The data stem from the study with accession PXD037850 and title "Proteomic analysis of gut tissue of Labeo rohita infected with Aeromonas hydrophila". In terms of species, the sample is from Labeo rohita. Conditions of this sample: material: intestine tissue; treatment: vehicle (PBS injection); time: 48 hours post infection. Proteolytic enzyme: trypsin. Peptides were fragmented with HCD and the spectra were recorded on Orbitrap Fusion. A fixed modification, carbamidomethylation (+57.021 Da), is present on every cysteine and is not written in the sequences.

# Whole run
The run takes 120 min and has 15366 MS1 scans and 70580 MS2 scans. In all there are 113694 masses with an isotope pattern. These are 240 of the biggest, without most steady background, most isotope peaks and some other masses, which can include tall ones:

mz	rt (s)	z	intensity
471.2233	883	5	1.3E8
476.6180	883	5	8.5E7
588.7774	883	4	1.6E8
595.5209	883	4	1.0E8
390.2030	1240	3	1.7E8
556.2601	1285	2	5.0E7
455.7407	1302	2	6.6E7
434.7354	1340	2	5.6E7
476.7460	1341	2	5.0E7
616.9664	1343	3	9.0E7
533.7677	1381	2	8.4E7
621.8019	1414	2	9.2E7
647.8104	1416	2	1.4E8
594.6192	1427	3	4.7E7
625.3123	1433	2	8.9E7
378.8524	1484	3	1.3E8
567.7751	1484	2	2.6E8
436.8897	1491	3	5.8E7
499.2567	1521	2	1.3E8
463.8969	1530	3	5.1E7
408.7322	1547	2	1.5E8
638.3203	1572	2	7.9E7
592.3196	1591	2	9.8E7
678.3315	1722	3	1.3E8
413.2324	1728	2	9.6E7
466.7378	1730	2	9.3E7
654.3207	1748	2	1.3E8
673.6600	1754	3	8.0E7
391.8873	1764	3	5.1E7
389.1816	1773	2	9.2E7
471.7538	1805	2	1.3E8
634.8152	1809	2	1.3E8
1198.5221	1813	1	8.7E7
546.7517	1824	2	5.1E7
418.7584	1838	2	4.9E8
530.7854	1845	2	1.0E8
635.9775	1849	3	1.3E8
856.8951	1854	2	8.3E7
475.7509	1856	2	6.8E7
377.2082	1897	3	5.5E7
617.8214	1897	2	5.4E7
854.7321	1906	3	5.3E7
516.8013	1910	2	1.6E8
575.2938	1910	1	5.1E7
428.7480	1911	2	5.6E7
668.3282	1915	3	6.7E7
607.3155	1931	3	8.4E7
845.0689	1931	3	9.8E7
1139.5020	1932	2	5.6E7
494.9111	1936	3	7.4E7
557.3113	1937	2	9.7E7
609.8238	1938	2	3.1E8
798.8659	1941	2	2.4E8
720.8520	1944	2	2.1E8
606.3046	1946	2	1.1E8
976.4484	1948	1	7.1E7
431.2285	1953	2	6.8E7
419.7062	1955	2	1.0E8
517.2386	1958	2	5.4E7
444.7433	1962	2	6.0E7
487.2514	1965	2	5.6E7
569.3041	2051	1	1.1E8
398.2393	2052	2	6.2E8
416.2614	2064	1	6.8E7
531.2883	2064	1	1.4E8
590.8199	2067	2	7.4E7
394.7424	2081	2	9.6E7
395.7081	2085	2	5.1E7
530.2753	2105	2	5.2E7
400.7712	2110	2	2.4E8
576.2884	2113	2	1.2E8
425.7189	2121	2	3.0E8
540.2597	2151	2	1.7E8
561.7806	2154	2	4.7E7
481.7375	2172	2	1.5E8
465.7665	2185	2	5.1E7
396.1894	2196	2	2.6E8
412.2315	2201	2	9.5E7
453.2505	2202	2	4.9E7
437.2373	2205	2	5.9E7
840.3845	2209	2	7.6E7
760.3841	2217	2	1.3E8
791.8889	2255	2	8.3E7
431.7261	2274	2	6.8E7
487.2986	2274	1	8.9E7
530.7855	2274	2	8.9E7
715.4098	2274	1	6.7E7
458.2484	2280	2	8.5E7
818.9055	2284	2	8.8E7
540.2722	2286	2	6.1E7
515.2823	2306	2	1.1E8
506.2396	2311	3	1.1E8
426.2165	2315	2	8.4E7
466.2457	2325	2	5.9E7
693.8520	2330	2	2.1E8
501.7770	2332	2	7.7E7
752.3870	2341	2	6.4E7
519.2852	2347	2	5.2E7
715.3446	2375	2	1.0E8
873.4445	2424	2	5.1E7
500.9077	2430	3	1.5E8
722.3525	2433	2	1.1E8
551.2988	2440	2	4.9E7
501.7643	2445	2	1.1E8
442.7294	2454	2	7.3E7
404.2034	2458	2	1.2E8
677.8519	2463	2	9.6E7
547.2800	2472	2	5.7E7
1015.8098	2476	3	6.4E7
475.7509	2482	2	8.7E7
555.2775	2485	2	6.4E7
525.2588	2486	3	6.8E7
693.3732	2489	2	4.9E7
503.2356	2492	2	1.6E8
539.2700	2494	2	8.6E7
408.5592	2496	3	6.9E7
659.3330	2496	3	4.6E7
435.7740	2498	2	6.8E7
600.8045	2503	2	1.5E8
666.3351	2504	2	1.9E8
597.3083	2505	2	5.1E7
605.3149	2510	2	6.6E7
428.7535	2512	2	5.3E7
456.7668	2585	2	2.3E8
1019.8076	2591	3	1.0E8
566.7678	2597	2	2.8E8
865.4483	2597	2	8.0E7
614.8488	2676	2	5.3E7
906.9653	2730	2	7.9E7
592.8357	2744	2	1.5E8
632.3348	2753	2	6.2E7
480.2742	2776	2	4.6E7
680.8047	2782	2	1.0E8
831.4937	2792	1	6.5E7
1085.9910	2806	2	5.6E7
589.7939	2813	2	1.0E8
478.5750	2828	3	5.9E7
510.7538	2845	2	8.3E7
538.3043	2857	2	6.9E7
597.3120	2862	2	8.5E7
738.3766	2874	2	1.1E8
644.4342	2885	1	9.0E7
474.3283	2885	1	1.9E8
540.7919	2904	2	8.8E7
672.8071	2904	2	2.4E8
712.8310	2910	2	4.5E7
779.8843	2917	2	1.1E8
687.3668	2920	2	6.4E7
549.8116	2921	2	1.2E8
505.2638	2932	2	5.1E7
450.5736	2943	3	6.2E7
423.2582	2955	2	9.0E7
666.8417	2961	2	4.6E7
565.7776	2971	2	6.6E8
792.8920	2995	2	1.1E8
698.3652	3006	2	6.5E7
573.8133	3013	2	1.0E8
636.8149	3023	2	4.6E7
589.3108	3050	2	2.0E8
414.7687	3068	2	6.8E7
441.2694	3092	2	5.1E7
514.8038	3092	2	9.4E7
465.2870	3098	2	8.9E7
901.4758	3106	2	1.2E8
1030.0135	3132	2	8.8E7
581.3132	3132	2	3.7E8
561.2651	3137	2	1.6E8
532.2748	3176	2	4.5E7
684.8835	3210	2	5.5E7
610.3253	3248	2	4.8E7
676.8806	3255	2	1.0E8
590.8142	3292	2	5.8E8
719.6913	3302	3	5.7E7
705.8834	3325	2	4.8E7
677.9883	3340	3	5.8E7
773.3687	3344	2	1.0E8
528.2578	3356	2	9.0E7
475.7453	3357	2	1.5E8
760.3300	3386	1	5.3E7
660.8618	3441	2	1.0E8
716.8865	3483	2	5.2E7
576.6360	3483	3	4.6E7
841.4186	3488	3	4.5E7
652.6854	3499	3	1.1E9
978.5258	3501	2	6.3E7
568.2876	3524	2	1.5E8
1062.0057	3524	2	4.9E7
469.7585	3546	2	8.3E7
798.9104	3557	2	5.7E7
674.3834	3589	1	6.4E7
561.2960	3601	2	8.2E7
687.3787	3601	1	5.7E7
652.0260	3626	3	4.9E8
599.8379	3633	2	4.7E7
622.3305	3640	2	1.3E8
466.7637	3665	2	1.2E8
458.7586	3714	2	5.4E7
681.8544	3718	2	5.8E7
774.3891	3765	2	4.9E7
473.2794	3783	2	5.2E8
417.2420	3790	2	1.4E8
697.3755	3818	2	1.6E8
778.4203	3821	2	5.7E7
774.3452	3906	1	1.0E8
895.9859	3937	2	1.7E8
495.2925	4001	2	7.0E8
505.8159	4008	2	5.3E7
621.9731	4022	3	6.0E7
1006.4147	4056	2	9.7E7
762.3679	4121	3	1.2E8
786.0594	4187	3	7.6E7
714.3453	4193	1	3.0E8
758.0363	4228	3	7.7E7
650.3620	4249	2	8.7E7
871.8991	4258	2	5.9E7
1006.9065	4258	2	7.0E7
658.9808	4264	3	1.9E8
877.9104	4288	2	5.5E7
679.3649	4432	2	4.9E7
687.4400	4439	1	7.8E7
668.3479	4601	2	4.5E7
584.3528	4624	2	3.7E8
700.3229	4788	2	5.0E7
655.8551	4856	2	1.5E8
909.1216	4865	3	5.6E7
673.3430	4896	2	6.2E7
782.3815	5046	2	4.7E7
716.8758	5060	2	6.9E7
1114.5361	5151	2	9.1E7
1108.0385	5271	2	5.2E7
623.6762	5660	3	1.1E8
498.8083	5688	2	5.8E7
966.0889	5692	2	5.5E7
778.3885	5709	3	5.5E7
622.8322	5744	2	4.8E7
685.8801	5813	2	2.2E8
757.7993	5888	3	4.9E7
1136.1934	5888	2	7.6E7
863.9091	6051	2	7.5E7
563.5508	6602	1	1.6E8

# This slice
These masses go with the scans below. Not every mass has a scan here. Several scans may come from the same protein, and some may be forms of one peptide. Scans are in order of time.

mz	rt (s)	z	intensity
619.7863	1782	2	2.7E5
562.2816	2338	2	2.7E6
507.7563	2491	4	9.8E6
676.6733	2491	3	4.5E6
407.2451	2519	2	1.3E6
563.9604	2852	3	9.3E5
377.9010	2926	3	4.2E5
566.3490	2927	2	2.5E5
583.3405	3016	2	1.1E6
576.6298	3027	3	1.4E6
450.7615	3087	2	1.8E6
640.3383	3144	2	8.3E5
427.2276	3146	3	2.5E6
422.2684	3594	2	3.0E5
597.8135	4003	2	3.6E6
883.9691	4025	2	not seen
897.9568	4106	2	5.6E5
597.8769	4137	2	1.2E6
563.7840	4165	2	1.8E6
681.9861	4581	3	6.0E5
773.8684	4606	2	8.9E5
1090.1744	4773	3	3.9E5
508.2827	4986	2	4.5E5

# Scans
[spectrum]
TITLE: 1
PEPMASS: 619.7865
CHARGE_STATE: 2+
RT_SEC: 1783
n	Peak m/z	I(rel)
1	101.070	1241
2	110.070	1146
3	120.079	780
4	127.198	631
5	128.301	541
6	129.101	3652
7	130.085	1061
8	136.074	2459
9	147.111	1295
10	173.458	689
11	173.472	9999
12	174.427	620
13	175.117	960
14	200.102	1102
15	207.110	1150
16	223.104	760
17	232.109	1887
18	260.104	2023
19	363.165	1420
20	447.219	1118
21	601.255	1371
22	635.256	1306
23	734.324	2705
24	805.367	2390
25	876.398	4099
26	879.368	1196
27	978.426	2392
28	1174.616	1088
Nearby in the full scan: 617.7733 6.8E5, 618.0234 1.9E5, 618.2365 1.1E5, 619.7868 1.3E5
Potential peptides:
#1 YAQAAVEDSER (0.95)
Marked peaks: 101.070: Imm-Q; 136.074: Imm-Y; 175.117: y1; 207.110: a2; 363.165: b3; 635.256: y5; 734.324: y6; 805.367: y7; 876.398: y8

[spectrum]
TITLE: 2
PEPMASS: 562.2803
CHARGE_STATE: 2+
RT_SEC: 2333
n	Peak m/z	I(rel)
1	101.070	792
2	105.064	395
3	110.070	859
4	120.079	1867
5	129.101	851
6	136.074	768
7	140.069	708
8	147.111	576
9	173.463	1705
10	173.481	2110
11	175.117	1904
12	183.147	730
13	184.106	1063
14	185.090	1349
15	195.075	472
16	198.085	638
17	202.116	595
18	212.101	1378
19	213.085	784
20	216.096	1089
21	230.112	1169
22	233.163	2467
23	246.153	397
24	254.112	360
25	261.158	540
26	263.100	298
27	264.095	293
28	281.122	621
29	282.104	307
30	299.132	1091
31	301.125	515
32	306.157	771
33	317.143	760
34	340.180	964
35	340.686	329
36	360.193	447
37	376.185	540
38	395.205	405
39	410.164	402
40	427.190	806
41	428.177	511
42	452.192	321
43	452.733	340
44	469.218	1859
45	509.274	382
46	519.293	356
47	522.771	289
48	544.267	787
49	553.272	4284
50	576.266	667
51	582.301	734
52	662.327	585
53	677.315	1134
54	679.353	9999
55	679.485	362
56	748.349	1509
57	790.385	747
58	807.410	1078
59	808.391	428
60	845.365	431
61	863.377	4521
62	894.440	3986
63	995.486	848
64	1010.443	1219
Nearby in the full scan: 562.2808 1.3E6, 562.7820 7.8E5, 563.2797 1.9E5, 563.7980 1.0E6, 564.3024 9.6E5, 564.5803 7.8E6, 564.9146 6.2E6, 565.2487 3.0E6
Potential peptides:
#1 QTSQPIYMR (0.99)
Marked peaks: 101.070: a1; 136.074: Imm-Y; 175.117: y1; 198.085: internal-SQ-18; 202.116: a2; 212.101: b2-18; 213.085: b2-17; 216.096: internal-SQ; 230.112: b2; 299.132: b3-18; 306.157: y2; 317.143: b3; 340.180: y5^2; 427.190: b4-18; 428.177: b4-17; 452.192: y3-17; 469.218: y3; 553.272: prec-18^2; 582.301: y4; 662.327: y5-17; 679.353: y5; 790.385: y6-17; 807.410: y6; 894.440: y7; 995.486: y8

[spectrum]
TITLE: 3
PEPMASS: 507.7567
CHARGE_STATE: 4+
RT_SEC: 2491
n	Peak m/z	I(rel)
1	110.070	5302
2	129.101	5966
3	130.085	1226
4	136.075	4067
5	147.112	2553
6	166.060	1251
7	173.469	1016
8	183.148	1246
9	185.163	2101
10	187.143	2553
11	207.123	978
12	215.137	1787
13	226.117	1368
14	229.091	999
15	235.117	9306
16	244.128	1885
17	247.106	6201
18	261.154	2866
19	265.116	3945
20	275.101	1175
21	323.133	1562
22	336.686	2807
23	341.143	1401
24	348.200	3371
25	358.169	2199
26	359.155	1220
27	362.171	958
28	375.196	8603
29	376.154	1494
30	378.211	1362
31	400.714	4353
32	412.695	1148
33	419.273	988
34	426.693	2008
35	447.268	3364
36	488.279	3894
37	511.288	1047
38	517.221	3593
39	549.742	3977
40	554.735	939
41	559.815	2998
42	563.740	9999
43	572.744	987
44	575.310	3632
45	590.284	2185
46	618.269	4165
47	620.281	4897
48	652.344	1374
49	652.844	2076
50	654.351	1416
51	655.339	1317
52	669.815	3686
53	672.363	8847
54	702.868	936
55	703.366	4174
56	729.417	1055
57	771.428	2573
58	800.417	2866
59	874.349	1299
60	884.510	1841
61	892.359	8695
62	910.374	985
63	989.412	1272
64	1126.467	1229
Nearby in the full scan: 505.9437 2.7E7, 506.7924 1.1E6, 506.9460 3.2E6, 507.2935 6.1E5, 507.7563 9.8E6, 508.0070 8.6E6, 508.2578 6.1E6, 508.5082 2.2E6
Potential peptides:
#1 EYTGTKDDPHIVPSINNK (0.99)
Marked peaks: 110.070: Imm-H; 129.101: y1-18; 130.085: y1-17; 136.075: Imm-Y; 147.112: y1; 207.123: internal-PH-28; 229.091: internal-NN; 235.117: internal-PH; 244.128: y2-17; 261.154: y2; 265.116: a2; 275.101: b2-18; 336.686: y6^2; 348.200: internal-PHI; 358.169: y3-17; 359.155: internal-KDD; 375.196: y3; 447.268: internal-PHIV; 488.279: y4; 511.288: y9^2; 559.815: y10^2; 563.740: b10-18^2; 572.744: b10^2; 575.310: y5; 620.281: b11-18^2; 654.351: y6-18; 655.339: y6-17; 669.815: b12-18^2; 672.363: y6; 771.428: y7; 884.510: y8; 892.359: b8-18; 910.374: b8; 989.412: b9-18; 1126.467: b10-18

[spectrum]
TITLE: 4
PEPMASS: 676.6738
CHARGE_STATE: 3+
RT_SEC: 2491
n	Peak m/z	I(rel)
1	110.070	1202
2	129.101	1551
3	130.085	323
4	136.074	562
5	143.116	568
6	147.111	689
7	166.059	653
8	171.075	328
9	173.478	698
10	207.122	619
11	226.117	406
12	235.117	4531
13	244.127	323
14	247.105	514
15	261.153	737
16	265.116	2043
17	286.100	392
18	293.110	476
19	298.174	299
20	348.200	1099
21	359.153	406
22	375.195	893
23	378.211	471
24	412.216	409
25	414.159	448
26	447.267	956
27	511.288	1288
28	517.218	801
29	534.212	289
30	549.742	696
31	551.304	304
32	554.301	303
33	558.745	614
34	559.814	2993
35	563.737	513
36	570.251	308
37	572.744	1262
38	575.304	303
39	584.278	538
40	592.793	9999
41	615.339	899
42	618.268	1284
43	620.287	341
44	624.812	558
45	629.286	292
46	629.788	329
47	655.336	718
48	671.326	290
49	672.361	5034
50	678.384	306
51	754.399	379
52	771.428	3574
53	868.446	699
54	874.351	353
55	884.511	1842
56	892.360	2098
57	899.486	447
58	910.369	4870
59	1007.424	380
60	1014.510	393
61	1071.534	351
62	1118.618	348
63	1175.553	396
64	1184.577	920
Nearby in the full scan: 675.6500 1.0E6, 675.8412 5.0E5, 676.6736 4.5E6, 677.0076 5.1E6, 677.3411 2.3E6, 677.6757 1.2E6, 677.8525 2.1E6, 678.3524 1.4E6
Same neutral mass as scan 3, at another charge and at about the same time. Recurring here: that scan's y2, y3, y5, y6, y7, y8, y9^2 and y10^2.
Potential peptides:
#1 EYTGTKDDPHIVPSINNK (0.99)
Marked peaks: 110.070: Imm-H; 129.101: y1-18; 130.085: y1-17; 136.074: Imm-Y; 147.111: y1; 207.122: internal-PH-28; 235.117: internal-PH; 244.127: y2-17; 261.153: y2; 265.116: a2; 293.110: b2; 298.174: internal-PSI; 348.200: internal-PHI; 359.153: internal-KDD; 375.195: y3; 412.216: internal-PSIN; 447.267: internal-PHIV; 511.288: y9^2; 534.212: b5-18; 551.304: y10-17^2; 559.814: y10^2; 563.737: b10-18^2; 572.744: b10^2; 575.304: y5; 629.286: b11^2; 629.788: b11^2 13C; 655.336: y6-17; 672.361: y6; 754.399: y7-17; 771.428: y7; 868.446: y16^2; 884.511: y8; 892.360: b8-18; 910.369: b8; 1007.424: b9; 1118.618: y10

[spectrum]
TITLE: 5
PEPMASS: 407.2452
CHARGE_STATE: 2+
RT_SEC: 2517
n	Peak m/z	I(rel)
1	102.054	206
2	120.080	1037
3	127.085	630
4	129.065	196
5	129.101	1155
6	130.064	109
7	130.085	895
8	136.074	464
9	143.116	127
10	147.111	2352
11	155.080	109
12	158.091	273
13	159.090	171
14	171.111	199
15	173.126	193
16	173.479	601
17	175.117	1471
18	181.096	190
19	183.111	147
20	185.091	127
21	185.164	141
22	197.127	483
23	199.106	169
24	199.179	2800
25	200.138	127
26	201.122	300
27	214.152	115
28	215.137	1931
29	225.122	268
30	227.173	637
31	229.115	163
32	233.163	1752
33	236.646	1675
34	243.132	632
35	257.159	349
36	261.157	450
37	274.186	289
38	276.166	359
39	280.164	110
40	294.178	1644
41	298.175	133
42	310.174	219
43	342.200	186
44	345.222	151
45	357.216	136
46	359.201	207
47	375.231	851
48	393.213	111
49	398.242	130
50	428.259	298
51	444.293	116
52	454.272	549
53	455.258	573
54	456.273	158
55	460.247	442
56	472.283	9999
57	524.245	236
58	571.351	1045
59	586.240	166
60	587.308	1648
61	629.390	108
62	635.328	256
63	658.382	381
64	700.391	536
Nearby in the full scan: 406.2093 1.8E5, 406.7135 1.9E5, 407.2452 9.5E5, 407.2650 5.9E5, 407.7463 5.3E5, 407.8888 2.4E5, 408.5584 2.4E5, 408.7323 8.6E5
Potential peptides:
#1 LLDPTVR (0.99)
Marked peaks: 158.091: y1-17; 171.111: internal-PT-28; 173.126: internal-TV-28; 175.117: y1; 181.096: internal-PT-18; 183.111: internal-TV-18; 199.106: internal-PT; 199.179: a2; 201.122: internal-TV; 227.173: b2; 229.115: internal-LD; 236.646: y4^2; 257.159: y2-17; 274.186: y2; 280.164: internal-PTV-18; 298.175: internal-PTV; 342.200: b3; 375.231: y3; 454.272: y4-18; 455.258: y4-17; 472.283: y4; 587.308: y5; 700.391: y6

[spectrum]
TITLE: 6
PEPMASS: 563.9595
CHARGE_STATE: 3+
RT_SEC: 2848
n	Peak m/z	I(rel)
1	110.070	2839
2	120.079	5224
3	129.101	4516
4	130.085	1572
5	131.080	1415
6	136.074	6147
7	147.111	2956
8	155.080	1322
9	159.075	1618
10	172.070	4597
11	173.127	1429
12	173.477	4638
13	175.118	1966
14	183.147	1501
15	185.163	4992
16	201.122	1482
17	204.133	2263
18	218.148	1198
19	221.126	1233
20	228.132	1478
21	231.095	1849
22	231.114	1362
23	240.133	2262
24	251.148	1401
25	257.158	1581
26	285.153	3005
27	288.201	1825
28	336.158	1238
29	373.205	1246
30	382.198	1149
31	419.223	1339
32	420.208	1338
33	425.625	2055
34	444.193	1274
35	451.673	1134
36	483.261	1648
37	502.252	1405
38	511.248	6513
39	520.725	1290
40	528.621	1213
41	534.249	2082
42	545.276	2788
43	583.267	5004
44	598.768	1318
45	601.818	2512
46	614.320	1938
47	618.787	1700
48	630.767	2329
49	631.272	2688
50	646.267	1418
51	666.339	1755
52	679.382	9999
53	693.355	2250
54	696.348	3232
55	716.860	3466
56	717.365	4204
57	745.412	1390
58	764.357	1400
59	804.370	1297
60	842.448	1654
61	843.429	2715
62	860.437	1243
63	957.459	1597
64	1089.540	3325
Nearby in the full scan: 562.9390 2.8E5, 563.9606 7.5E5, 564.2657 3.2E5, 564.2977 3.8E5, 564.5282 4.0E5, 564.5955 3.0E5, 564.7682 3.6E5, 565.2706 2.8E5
Potential peptides:
#1 GTVTEISAADKAEELR (0.99)
Marked peaks: 131.080: a2; 159.075: b2; 175.118: y1; 240.133: b3-18; 288.201: y2; 373.205: y6^2; 545.276: y10^2; 601.818: y11^2; 666.339: y12^2; 716.860: y13^2; 717.365: y13^2 13C; 745.412: y6; 860.437: y7; 1089.540: y10

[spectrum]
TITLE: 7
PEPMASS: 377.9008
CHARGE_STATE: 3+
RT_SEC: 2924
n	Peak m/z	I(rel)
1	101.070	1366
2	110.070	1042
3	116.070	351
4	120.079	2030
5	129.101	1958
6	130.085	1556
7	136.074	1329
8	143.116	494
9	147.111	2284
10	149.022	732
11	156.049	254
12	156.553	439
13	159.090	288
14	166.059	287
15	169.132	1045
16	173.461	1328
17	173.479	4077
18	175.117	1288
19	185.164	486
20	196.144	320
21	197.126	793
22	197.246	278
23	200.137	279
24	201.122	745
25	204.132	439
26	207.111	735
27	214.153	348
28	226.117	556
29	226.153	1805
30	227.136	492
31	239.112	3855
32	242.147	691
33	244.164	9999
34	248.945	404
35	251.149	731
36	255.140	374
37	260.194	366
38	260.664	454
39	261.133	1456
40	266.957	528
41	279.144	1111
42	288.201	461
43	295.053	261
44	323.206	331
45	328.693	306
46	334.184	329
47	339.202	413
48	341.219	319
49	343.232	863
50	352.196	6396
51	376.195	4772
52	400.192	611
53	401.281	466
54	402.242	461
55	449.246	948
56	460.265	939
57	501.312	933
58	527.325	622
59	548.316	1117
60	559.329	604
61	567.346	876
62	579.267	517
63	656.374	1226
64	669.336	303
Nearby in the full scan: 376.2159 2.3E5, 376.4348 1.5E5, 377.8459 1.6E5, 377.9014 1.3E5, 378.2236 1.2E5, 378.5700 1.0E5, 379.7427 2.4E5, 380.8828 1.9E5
Potential peptides:
#1 THLPVQLVPK (0.99)
Marked peaks: 101.070: Imm-Q; 110.070: Imm-H; 129.101: y1-18; 130.085: y1-17; 147.111: y1; 169.132: internal-PV-28; 197.126: internal-PV; 214.153: internal-QL-28; 226.153: y2-18; 227.136: y2-17; 239.112: b2; 242.147: internal-QL; 244.164: y2; 251.149: internal-HL; 334.184: b3-18; 343.232: y3; 352.196: b3; 449.246: b4; 548.316: b5; 567.346: y5-17

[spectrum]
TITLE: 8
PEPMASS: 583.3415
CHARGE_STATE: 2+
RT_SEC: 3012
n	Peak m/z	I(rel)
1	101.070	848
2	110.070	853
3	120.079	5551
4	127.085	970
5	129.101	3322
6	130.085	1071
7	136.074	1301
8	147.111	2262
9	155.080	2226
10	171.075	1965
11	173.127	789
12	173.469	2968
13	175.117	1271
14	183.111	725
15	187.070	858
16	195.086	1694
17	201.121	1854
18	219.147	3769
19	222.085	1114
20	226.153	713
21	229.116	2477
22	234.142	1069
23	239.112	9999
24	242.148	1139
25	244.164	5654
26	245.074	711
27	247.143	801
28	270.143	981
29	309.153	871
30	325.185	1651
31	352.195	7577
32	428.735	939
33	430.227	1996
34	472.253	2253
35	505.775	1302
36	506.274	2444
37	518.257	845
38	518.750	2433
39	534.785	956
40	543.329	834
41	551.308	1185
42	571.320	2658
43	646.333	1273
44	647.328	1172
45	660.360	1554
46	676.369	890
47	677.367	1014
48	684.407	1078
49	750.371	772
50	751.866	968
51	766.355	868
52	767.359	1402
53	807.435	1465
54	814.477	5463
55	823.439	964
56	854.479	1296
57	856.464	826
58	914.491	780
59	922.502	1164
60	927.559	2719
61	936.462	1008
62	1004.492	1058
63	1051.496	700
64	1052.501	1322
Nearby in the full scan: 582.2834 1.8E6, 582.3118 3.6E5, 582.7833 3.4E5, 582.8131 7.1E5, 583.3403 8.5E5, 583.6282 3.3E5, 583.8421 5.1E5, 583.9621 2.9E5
Potential peptides:
#1 THLPVQFVPK (0.99)
Marked peaks: 101.070: Imm-Q; 110.070: Imm-H; 120.079: Imm-F; 129.101: y1-18; 130.085: y1-17; 147.111: y1; 226.153: y2-18; 239.112: b2; 244.164: y2; 325.185: internal-PVQ; 352.195: b3; 472.253: internal-PVQF; 571.320: internal-PVQFV; 676.369: b6; 814.477: y7; 823.439: b7; 922.502: b8; 927.559: y8

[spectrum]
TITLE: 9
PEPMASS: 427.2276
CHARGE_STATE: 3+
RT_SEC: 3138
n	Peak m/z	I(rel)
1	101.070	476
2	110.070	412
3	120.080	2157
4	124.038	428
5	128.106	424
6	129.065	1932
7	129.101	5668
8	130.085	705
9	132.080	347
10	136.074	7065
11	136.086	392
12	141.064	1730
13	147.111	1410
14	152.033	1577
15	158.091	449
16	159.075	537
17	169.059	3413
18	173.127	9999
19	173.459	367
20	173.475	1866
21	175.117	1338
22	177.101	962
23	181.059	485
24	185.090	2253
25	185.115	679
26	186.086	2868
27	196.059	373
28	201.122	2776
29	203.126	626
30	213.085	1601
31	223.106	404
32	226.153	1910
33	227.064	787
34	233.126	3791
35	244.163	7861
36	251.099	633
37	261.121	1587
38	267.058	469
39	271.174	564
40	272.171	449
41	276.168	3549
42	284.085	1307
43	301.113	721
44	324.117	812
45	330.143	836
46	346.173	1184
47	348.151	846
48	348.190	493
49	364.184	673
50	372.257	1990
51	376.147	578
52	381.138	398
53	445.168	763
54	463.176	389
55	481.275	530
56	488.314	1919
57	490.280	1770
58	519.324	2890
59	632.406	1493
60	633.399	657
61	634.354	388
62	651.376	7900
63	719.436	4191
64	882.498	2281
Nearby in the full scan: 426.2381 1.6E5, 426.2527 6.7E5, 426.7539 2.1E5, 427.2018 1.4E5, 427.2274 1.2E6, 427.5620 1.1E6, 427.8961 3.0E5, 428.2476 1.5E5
Potential peptides:
#1 GQDPYSIFKPK (0.99)
Marked peaks: 101.070: Imm-Q; 120.080: Imm-F; 129.101: y1-18; 130.085: y1-17; 136.074: Imm-Y; 147.111: y1; 158.091: a2; 169.059: b2-17; 186.086: b2; 226.153: y2-18; 244.163: y2; 284.085: b3-17; 301.113: b3; 330.143: internal-PYS-18; 346.173: internal-YSI-18; 348.151: internal-PYS; 348.190: internal-SIF; 364.184: internal-YSI; 372.257: y3; 376.147: internal-DPY; 381.138: b4-17; 463.176: internal-DPYS; 481.275: y8-18^2; 490.280: y8^2; 519.324: y4; 632.406: y5; 719.436: y6; 882.498: y7

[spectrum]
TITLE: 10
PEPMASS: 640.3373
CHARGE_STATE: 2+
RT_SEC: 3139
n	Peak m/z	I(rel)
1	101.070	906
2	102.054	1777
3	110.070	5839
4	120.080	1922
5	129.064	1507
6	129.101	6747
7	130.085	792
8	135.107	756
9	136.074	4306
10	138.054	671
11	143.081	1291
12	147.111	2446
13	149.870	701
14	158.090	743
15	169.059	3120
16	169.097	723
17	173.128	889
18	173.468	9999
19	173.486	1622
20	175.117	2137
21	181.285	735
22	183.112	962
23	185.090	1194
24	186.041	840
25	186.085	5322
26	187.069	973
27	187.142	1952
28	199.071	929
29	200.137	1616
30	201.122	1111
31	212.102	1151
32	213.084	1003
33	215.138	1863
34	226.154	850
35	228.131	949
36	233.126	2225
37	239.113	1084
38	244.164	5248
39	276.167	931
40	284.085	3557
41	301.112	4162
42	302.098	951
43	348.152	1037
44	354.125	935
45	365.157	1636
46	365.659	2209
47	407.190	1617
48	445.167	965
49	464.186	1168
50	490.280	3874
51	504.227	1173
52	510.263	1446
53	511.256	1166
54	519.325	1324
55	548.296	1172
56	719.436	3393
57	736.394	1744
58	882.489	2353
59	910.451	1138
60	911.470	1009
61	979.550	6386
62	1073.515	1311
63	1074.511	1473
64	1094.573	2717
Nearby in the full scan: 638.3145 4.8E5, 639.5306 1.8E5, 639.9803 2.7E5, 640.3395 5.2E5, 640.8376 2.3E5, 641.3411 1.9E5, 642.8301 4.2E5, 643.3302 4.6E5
The same neutral mass as scan 9, in a different charge state and at about the same time. The peaks in common include scan 9's b2, b3, y1, y2, y4, y6 and y8^2.
Potential peptides:
#1 GQDPYSIFKPK (0.99)
Marked peaks: 101.070: Imm-Q; 120.080: Imm-F; 129.101: y1-18; 130.085: y1-17; 136.074: Imm-Y; 147.111: y1; 158.090: a2; 169.059: b2-17; 186.085: b2; 226.154: y2-18; 244.164: y2; 284.085: b3-17; 301.112: b3; 348.152: internal-PYS; 490.280: y8^2; 519.325: y4; 719.436: y6; 736.394: internal-PYSIFK; 979.550: y8; 1094.573: y9

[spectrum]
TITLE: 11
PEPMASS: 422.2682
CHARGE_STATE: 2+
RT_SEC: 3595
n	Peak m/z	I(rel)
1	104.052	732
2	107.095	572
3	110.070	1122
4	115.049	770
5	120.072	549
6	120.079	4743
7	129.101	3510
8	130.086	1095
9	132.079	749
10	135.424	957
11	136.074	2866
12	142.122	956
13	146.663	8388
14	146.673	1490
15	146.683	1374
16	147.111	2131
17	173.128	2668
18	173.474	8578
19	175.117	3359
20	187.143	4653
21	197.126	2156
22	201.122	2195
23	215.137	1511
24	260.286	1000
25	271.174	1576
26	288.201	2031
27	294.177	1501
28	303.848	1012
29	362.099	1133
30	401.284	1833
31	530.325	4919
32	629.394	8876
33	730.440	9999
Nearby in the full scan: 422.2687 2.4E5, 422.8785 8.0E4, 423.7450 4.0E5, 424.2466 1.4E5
Potential peptides:
#1 ITVELLR (0.70)
#2 ITVEILR (0.30)
These differ only by I and L, which have the same mass.
Marked peaks, taking the likeliest candidate: 173.128: internal-TV-28; 175.117: y1; 187.143: a2; 197.126: b2-18; 201.122: internal-TV; 215.137: b2; 271.174: y2-17; 288.201: y2; 401.284: y3; 530.325: y4; 629.394: y5; 730.440: y6

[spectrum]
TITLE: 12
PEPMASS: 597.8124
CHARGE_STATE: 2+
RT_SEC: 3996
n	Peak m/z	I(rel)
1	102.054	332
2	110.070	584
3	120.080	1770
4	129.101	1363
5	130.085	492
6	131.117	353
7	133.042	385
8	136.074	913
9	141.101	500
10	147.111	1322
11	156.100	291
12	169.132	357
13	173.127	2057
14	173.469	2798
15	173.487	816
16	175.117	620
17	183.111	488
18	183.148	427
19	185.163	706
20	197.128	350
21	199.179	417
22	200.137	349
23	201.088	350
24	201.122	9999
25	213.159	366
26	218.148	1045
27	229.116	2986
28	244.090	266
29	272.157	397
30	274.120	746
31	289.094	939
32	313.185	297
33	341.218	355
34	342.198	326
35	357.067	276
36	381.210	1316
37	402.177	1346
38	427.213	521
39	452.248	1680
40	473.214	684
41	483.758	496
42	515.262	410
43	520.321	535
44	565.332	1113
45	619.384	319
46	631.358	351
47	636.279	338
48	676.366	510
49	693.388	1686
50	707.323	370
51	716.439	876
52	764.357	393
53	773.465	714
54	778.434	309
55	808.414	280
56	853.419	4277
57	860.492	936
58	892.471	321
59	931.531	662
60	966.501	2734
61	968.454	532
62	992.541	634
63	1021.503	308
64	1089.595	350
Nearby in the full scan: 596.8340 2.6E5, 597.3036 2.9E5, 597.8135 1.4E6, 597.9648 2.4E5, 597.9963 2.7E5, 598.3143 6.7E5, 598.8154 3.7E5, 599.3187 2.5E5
Potential peptides:
#1 DIICQIAYAK (0.99)
Marked peaks: 129.101: y1-18; 130.085: y1-17; 133.042: Imm-C(cam); 136.074: Imm-Y; 147.111: y1; 200.137: y2-18; 201.122: a2; 218.148: y2; 229.116: b2; 274.120: internal-IC; 289.094: internal-CQ; 313.185: internal-QIA; 342.198: b3; 381.210: y3; 402.177: internal-ICQ; 427.213: y7^2; 452.248: y4; 473.214: internal-CQIA; 483.758: y8^2; 515.262: internal-IICQ; 565.332: y5; 676.366: y6-17; 693.388: y6; 853.419: y7; 966.501: y8
Apparently also in the isolation window: LVETSTASAASGPVVFVR/3 at m/z 597.66, with 175.117: y1; 213.159: b2; 520.321: y4; 619.384: y5; 716.439: y6; 773.465: y7; 860.492: y8; 931.531: y9; 1089.595: y11

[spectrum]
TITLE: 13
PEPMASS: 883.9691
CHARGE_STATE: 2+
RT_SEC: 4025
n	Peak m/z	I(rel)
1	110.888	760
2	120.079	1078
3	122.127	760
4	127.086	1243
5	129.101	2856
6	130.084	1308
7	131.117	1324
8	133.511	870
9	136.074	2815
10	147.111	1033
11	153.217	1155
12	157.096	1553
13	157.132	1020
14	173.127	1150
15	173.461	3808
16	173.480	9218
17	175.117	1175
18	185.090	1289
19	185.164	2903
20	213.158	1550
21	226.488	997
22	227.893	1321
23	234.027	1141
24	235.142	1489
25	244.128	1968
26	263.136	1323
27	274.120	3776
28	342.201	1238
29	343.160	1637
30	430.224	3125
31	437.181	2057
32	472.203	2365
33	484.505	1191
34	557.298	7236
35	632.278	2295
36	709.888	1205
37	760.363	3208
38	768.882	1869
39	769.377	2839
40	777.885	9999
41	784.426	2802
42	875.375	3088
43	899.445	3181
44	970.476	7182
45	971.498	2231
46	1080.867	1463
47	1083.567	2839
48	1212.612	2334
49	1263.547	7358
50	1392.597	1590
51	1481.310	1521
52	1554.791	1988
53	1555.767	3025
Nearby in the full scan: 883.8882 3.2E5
Potential peptides:
#1 VIPSGTELADNLPTSPR (0.99)
Marked peaks: 175.117: y1; 185.164: a2; 213.158: b2; 343.160: internal-DNL; 472.203: internal-PSGTE; 557.298: y5; 768.882: y15-18^2; 769.377: y15-17^2; 777.885: y15^2; 784.426: y7; 899.445: y8; 970.476: y9; 1083.567: y10; 1212.612: y11

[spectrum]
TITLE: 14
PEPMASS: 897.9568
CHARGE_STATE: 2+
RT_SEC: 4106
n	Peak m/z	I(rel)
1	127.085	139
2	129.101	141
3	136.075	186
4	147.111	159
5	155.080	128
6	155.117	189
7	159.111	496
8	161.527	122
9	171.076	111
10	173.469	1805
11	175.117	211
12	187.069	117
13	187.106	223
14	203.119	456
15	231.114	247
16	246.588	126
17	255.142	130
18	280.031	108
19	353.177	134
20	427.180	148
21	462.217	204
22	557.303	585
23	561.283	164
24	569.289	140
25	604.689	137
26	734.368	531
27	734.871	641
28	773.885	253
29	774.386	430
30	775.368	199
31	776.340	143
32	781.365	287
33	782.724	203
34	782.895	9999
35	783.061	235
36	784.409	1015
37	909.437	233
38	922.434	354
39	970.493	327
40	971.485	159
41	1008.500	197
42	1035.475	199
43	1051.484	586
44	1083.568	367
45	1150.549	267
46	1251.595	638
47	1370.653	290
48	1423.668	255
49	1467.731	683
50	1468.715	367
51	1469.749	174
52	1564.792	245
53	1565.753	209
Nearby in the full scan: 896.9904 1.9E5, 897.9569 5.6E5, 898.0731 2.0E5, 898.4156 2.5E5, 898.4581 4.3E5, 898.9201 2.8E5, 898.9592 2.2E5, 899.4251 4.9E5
Potential peptides:
#1 VMPPGTELADNLPTSPR (0.90)
Marked peaks: 127.085: internal-PG-28; 155.080: internal-PG; 175.117: y1; 187.069: internal-AD; 203.119: a2; 231.114: b2; 255.142: y2-17; 353.177: internal-PPGT; 557.303: y5; 569.289: internal-PGTELA; 734.368: y14^2; 734.871: y14^2 13C; 773.885: y15-18^2; 774.386: y15-17^2; 782.895: y15^2; 970.493: y9; 1083.568: y10; 1467.731: y14; 1564.792: y15
Apparently also in the isolation window: SVGDGETVEFDVVEGEK/2 at m/z 898.42, with 147.111: y1; 187.106: b2; 462.217: y4; 561.283: y5; 1051.484: y9; 1150.549: y10; 1251.595: y11

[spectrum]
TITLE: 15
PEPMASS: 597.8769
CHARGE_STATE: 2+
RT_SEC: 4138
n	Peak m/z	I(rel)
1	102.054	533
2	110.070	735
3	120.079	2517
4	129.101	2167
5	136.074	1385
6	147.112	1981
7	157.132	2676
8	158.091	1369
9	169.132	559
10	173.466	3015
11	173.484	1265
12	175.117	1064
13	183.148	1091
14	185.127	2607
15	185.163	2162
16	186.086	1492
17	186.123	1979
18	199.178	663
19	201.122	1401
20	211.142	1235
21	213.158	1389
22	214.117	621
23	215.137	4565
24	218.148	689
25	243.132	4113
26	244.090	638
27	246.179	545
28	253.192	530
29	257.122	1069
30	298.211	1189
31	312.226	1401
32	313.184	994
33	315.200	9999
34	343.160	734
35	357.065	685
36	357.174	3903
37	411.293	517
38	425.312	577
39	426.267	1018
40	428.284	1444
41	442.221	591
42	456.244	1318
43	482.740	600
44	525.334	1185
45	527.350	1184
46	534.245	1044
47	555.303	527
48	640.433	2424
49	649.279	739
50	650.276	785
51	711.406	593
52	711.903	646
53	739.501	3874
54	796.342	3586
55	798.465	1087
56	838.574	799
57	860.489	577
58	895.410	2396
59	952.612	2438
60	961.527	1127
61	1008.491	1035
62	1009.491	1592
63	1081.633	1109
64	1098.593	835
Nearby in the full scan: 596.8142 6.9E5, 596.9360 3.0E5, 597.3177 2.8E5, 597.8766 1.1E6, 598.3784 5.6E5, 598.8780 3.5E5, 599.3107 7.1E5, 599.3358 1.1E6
Potential peptides:
#1 IENVVLVIPAK (0.99)
Marked peaks: 102.054: Imm-E; 129.101: y1-18; 147.112: y1; 183.148: internal-IP-28; 185.163: internal-VL-28; 186.123: internal-NV-28; 201.122: y2-17; 211.142: internal-IP; 213.158: internal-VL; 214.117: internal-NV; 215.137: a2; 218.148: y2; 243.132: b2; 244.090: internal-EN; 312.226: internal-VVL; 313.184: internal-NVV; 315.200: y3; 343.160: internal-ENV; 357.174: b3; 411.293: internal-VVLV; 426.267: internal-NVVL; 428.284: y4; 456.244: b4; 527.350: y5; 555.303: b5; 640.433: y6; 739.501: y7; 838.574: y8; 952.612: y9
Apparently also in the isolation window: ALLVFDETER/2 at m/z 596.81, with 175.117: y1; 185.127: b2; 298.211: b3; 534.245: y4; 796.342: y6; 895.410: y7; 1008.491: y8

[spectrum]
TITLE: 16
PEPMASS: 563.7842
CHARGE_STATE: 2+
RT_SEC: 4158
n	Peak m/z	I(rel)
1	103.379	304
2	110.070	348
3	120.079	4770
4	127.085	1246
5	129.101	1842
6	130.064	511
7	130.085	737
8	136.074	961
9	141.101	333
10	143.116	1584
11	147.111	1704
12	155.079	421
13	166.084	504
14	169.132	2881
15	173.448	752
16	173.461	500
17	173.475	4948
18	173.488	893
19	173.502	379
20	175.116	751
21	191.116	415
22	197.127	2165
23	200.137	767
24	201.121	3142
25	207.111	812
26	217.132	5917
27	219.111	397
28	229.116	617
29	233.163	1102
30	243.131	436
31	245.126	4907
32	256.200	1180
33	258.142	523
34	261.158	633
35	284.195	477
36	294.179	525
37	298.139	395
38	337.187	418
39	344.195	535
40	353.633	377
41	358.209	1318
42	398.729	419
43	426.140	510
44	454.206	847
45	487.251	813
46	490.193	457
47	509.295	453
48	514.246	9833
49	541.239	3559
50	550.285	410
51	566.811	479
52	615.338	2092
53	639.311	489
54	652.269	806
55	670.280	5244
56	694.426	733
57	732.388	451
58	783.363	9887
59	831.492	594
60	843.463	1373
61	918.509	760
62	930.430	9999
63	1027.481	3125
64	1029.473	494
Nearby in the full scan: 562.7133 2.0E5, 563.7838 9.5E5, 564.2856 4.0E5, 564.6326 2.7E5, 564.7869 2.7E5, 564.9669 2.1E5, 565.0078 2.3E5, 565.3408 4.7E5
Potential peptides:
#1 VPFLESCFK (0.99)
Marked peaks: 120.079: Imm-F; 129.101: y1-18; 130.085: y1-17; 147.111: y1; 169.132: a2; 197.127: b2; 217.132: internal-PF-28; 233.163: internal-FL-28; 243.131: internal-LE; 245.126: internal-PF; 261.158: internal-FL; 294.179: y2; 344.195: b3; 358.209: internal-PFL; 454.206: y3; 487.251: internal-PFLE; 490.193: internal-LESC; 514.246: y8^2; 541.239: y4; 652.269: y5-18; 670.280: y5; 783.363: y6; 930.430: y7; 1027.481: y8

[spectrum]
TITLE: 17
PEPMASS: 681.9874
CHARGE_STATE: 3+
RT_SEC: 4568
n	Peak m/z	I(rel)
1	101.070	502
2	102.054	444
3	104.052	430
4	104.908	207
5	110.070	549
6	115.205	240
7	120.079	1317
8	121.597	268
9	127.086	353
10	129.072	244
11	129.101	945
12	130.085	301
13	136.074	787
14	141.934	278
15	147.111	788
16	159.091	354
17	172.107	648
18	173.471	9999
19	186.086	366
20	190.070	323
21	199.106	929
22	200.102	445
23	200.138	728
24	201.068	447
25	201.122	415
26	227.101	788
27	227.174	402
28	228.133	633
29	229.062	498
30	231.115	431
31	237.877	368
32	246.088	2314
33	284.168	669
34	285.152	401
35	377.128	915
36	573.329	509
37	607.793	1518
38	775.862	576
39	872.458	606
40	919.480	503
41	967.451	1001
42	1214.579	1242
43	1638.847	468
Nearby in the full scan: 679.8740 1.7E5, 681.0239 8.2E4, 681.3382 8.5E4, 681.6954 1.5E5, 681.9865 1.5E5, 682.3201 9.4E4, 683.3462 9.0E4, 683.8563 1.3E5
Potential peptides:
#1 MNMVQPEPGDWNTFLHK (0.90)
Marked peaks: 101.070: Imm-Q; 102.054: Imm-E; 104.052: Imm-M; 110.070: Imm-H; 120.079: Imm-F; 129.101: y1-18; 130.085: y1-17; 147.111: y1; 159.091: Imm-W; 229.062: b2-17; 246.088: b2; 284.168: y2; 377.128: b3; 607.793: y10^2; 775.862: y13-18^2; 1214.579: y10

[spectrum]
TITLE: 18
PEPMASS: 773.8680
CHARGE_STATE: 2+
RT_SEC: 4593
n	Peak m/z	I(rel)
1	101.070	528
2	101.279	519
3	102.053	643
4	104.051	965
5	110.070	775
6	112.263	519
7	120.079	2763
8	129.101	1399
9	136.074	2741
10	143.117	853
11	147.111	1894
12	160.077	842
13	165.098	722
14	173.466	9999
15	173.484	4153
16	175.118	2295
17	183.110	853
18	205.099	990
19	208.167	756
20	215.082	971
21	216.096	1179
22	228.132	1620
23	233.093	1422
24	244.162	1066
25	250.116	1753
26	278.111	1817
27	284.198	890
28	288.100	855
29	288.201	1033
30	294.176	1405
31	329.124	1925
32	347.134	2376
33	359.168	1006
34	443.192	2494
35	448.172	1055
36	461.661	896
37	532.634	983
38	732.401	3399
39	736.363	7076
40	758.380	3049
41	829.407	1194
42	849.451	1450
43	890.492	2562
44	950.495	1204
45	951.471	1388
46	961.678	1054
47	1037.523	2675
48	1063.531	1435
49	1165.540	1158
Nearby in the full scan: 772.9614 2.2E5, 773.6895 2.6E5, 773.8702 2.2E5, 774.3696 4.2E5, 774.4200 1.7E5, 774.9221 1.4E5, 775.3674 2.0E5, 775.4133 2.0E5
Potential peptides:
#1 MTNYSTIPVMDFK (0.99)
Marked peaks: 104.051: Imm-M; 120.079: Imm-F; 129.101: y1-18; 136.074: Imm-Y; 147.111: y1; 205.099: a2; 215.082: b2-18; 233.093: b2; 294.176: y2; 329.124: b3-18; 347.134: b3; 443.192: internal-PVMD; 736.363: y6; 849.451: y7; 950.495: y8; 1037.523: y9

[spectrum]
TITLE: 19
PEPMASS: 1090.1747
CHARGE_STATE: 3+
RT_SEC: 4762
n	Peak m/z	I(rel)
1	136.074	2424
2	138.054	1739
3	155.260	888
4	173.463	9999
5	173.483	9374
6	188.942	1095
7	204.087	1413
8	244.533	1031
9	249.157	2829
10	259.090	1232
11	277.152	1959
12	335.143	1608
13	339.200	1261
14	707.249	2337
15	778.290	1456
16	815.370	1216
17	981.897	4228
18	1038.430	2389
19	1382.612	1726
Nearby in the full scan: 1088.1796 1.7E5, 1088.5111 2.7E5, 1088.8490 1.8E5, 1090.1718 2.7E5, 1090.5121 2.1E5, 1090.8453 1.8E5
Potential peptides:
#1 YITEPIQAYIIPSGDAHQSEYIAPCDCR at M+1 (0.60)
Marked peaks: 136.074: Imm-Y; 249.157: a2; 277.152: b2; 335.143: y2; 339.200: internal-PIQ; 707.249: y5; 778.290: y6; 981.897: y17^2; 1038.430: y18^2

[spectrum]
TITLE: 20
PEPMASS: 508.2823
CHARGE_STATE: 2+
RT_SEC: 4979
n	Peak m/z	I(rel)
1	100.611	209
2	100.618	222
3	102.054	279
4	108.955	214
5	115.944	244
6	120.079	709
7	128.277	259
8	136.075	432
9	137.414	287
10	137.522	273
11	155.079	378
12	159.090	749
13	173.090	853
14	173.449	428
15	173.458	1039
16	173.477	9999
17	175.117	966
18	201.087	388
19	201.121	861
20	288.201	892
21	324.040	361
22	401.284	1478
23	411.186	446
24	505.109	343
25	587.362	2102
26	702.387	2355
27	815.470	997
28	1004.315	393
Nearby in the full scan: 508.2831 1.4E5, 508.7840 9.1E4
Potential peptides:
#1 EALDWLIR (0.99)
Marked peaks: 102.054: a1; 159.090: Imm-W; 173.090: a2; 175.117: y1; 201.087: b2; 288.201: y2; 401.284: y3; 411.186: b4-18; 587.362: y4; 702.387: y5; 815.470: y6

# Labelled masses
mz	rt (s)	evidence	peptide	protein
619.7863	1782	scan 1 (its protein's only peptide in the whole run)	YAQAAVEDSER	Tripartite motif-containing protein 16 (A0ABQ8MWW9) (rests on one peptide)
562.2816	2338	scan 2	QTSQPIYMR	Cytosolic sulfotransferase 3 (A0ABQ8MED1)
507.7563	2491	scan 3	EYTGTKDDPHIVPSINNK	Cytochrome c oxidase subunit 5B, mitochondrial (A0ABQ8M5G2)
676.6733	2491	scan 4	EYTGTKDDPHIVPSINNK	Cytochrome c oxidase subunit 5B, mitochondrial (A0ABQ8M5G2)
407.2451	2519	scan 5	LLDPTVR	Xaa-Pro aminopeptidase 1 isoform X2 (A0A498NPF8)
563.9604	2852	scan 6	GTVTEISAADKAEELR	Xaa-Pro aminopeptidase 1 isoform X2 (A0A498NPF8)
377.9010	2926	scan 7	THLPVQLVPK	Cytosolic sulfotransferase 3 (A0ABQ8MED1)
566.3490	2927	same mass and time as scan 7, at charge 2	THLPVQLVPK	Cytosolic sulfotransferase 3 (A0ABQ8MED1)
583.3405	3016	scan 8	THLPVQFVPK	Cytosolic sulfotransferase 3 (A0ABQ8MED1)
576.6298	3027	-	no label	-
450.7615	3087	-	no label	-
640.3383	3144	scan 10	GQDPYSIFKPK	Cytochrome c oxidase subunit 5B, mitochondrial (A0ABQ8M5G2)
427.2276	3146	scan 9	GQDPYSIFKPK	Cytochrome c oxidase subunit 5B, mitochondrial (A0ABQ8M5G2)
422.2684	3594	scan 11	ITVELLR (I or L uncertain)	Xaa-Pro aminopeptidase 1 isoform X2 (A0A498NPF8)
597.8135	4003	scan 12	DIICQIAYAK	60S ribosomal protein L5 (A0ABQ8ML30)
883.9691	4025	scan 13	VIPSGTELADNLPTSPR	Cytosolic sulfotransferase 3 (A0ABQ8MED1)
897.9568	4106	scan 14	VMPPGTELADNLPTSPR	a variant or close relative of Cytosolic sulfotransferase 3 (A0ABQ8MED1)
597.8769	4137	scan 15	IENVVLVIPAK	Xaa-Pro aminopeptidase 1 isoform X2 (A0A498NPF8)
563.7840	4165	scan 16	VPFLESCFK	Cytosolic sulfotransferase 3 (A0ABQ8MED1)
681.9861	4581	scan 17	MNMVQPEPGDWNTFLHK	Cytosolic sulfotransferase 3 (A0ABQ8MED1)
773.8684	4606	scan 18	MTNYSTIPVMDFK	Cytosolic sulfotransferase 3 (A0ABQ8MED1)
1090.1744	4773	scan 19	YITEPIQAYIIPSGDAHQSEYIAPCDCR at M+1 (uncertain)	Xaa-Pro aminopeptidase 1 isoform X2 (A0A498NPF8), if the peptide is right
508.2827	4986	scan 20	EALDWLIR	Xaa-Pro aminopeptidase 1 isoform X2 (A0A498NPF8)

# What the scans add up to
- Scans 2, 7, 8, 13, 14, 16, 17 and 18: 8 peptides of Cytosolic sulfotransferase 3 (H4Q32_006785, A0ABQ8MED1) or of its close relatives.
- Scans 3, 4, 9 and 10: 2 peptides of Cytochrome c oxidase subunit 5B, mitochondrial (H4Q32_009627, A0ABQ8M5G2). These scans cover residues 55-83 of its 129 residues.
- Scans 5, 6, 11, 15 and 20: 5 peptides of Xaa-Pro aminopeptidase 1 isoform X2 (ROHU_015409, A0A498NPF8). These scans cover residues 59-65, 261-267, 374-389, 529-539 and 600-607 of its 613 residues. Scan 19 may belong here too.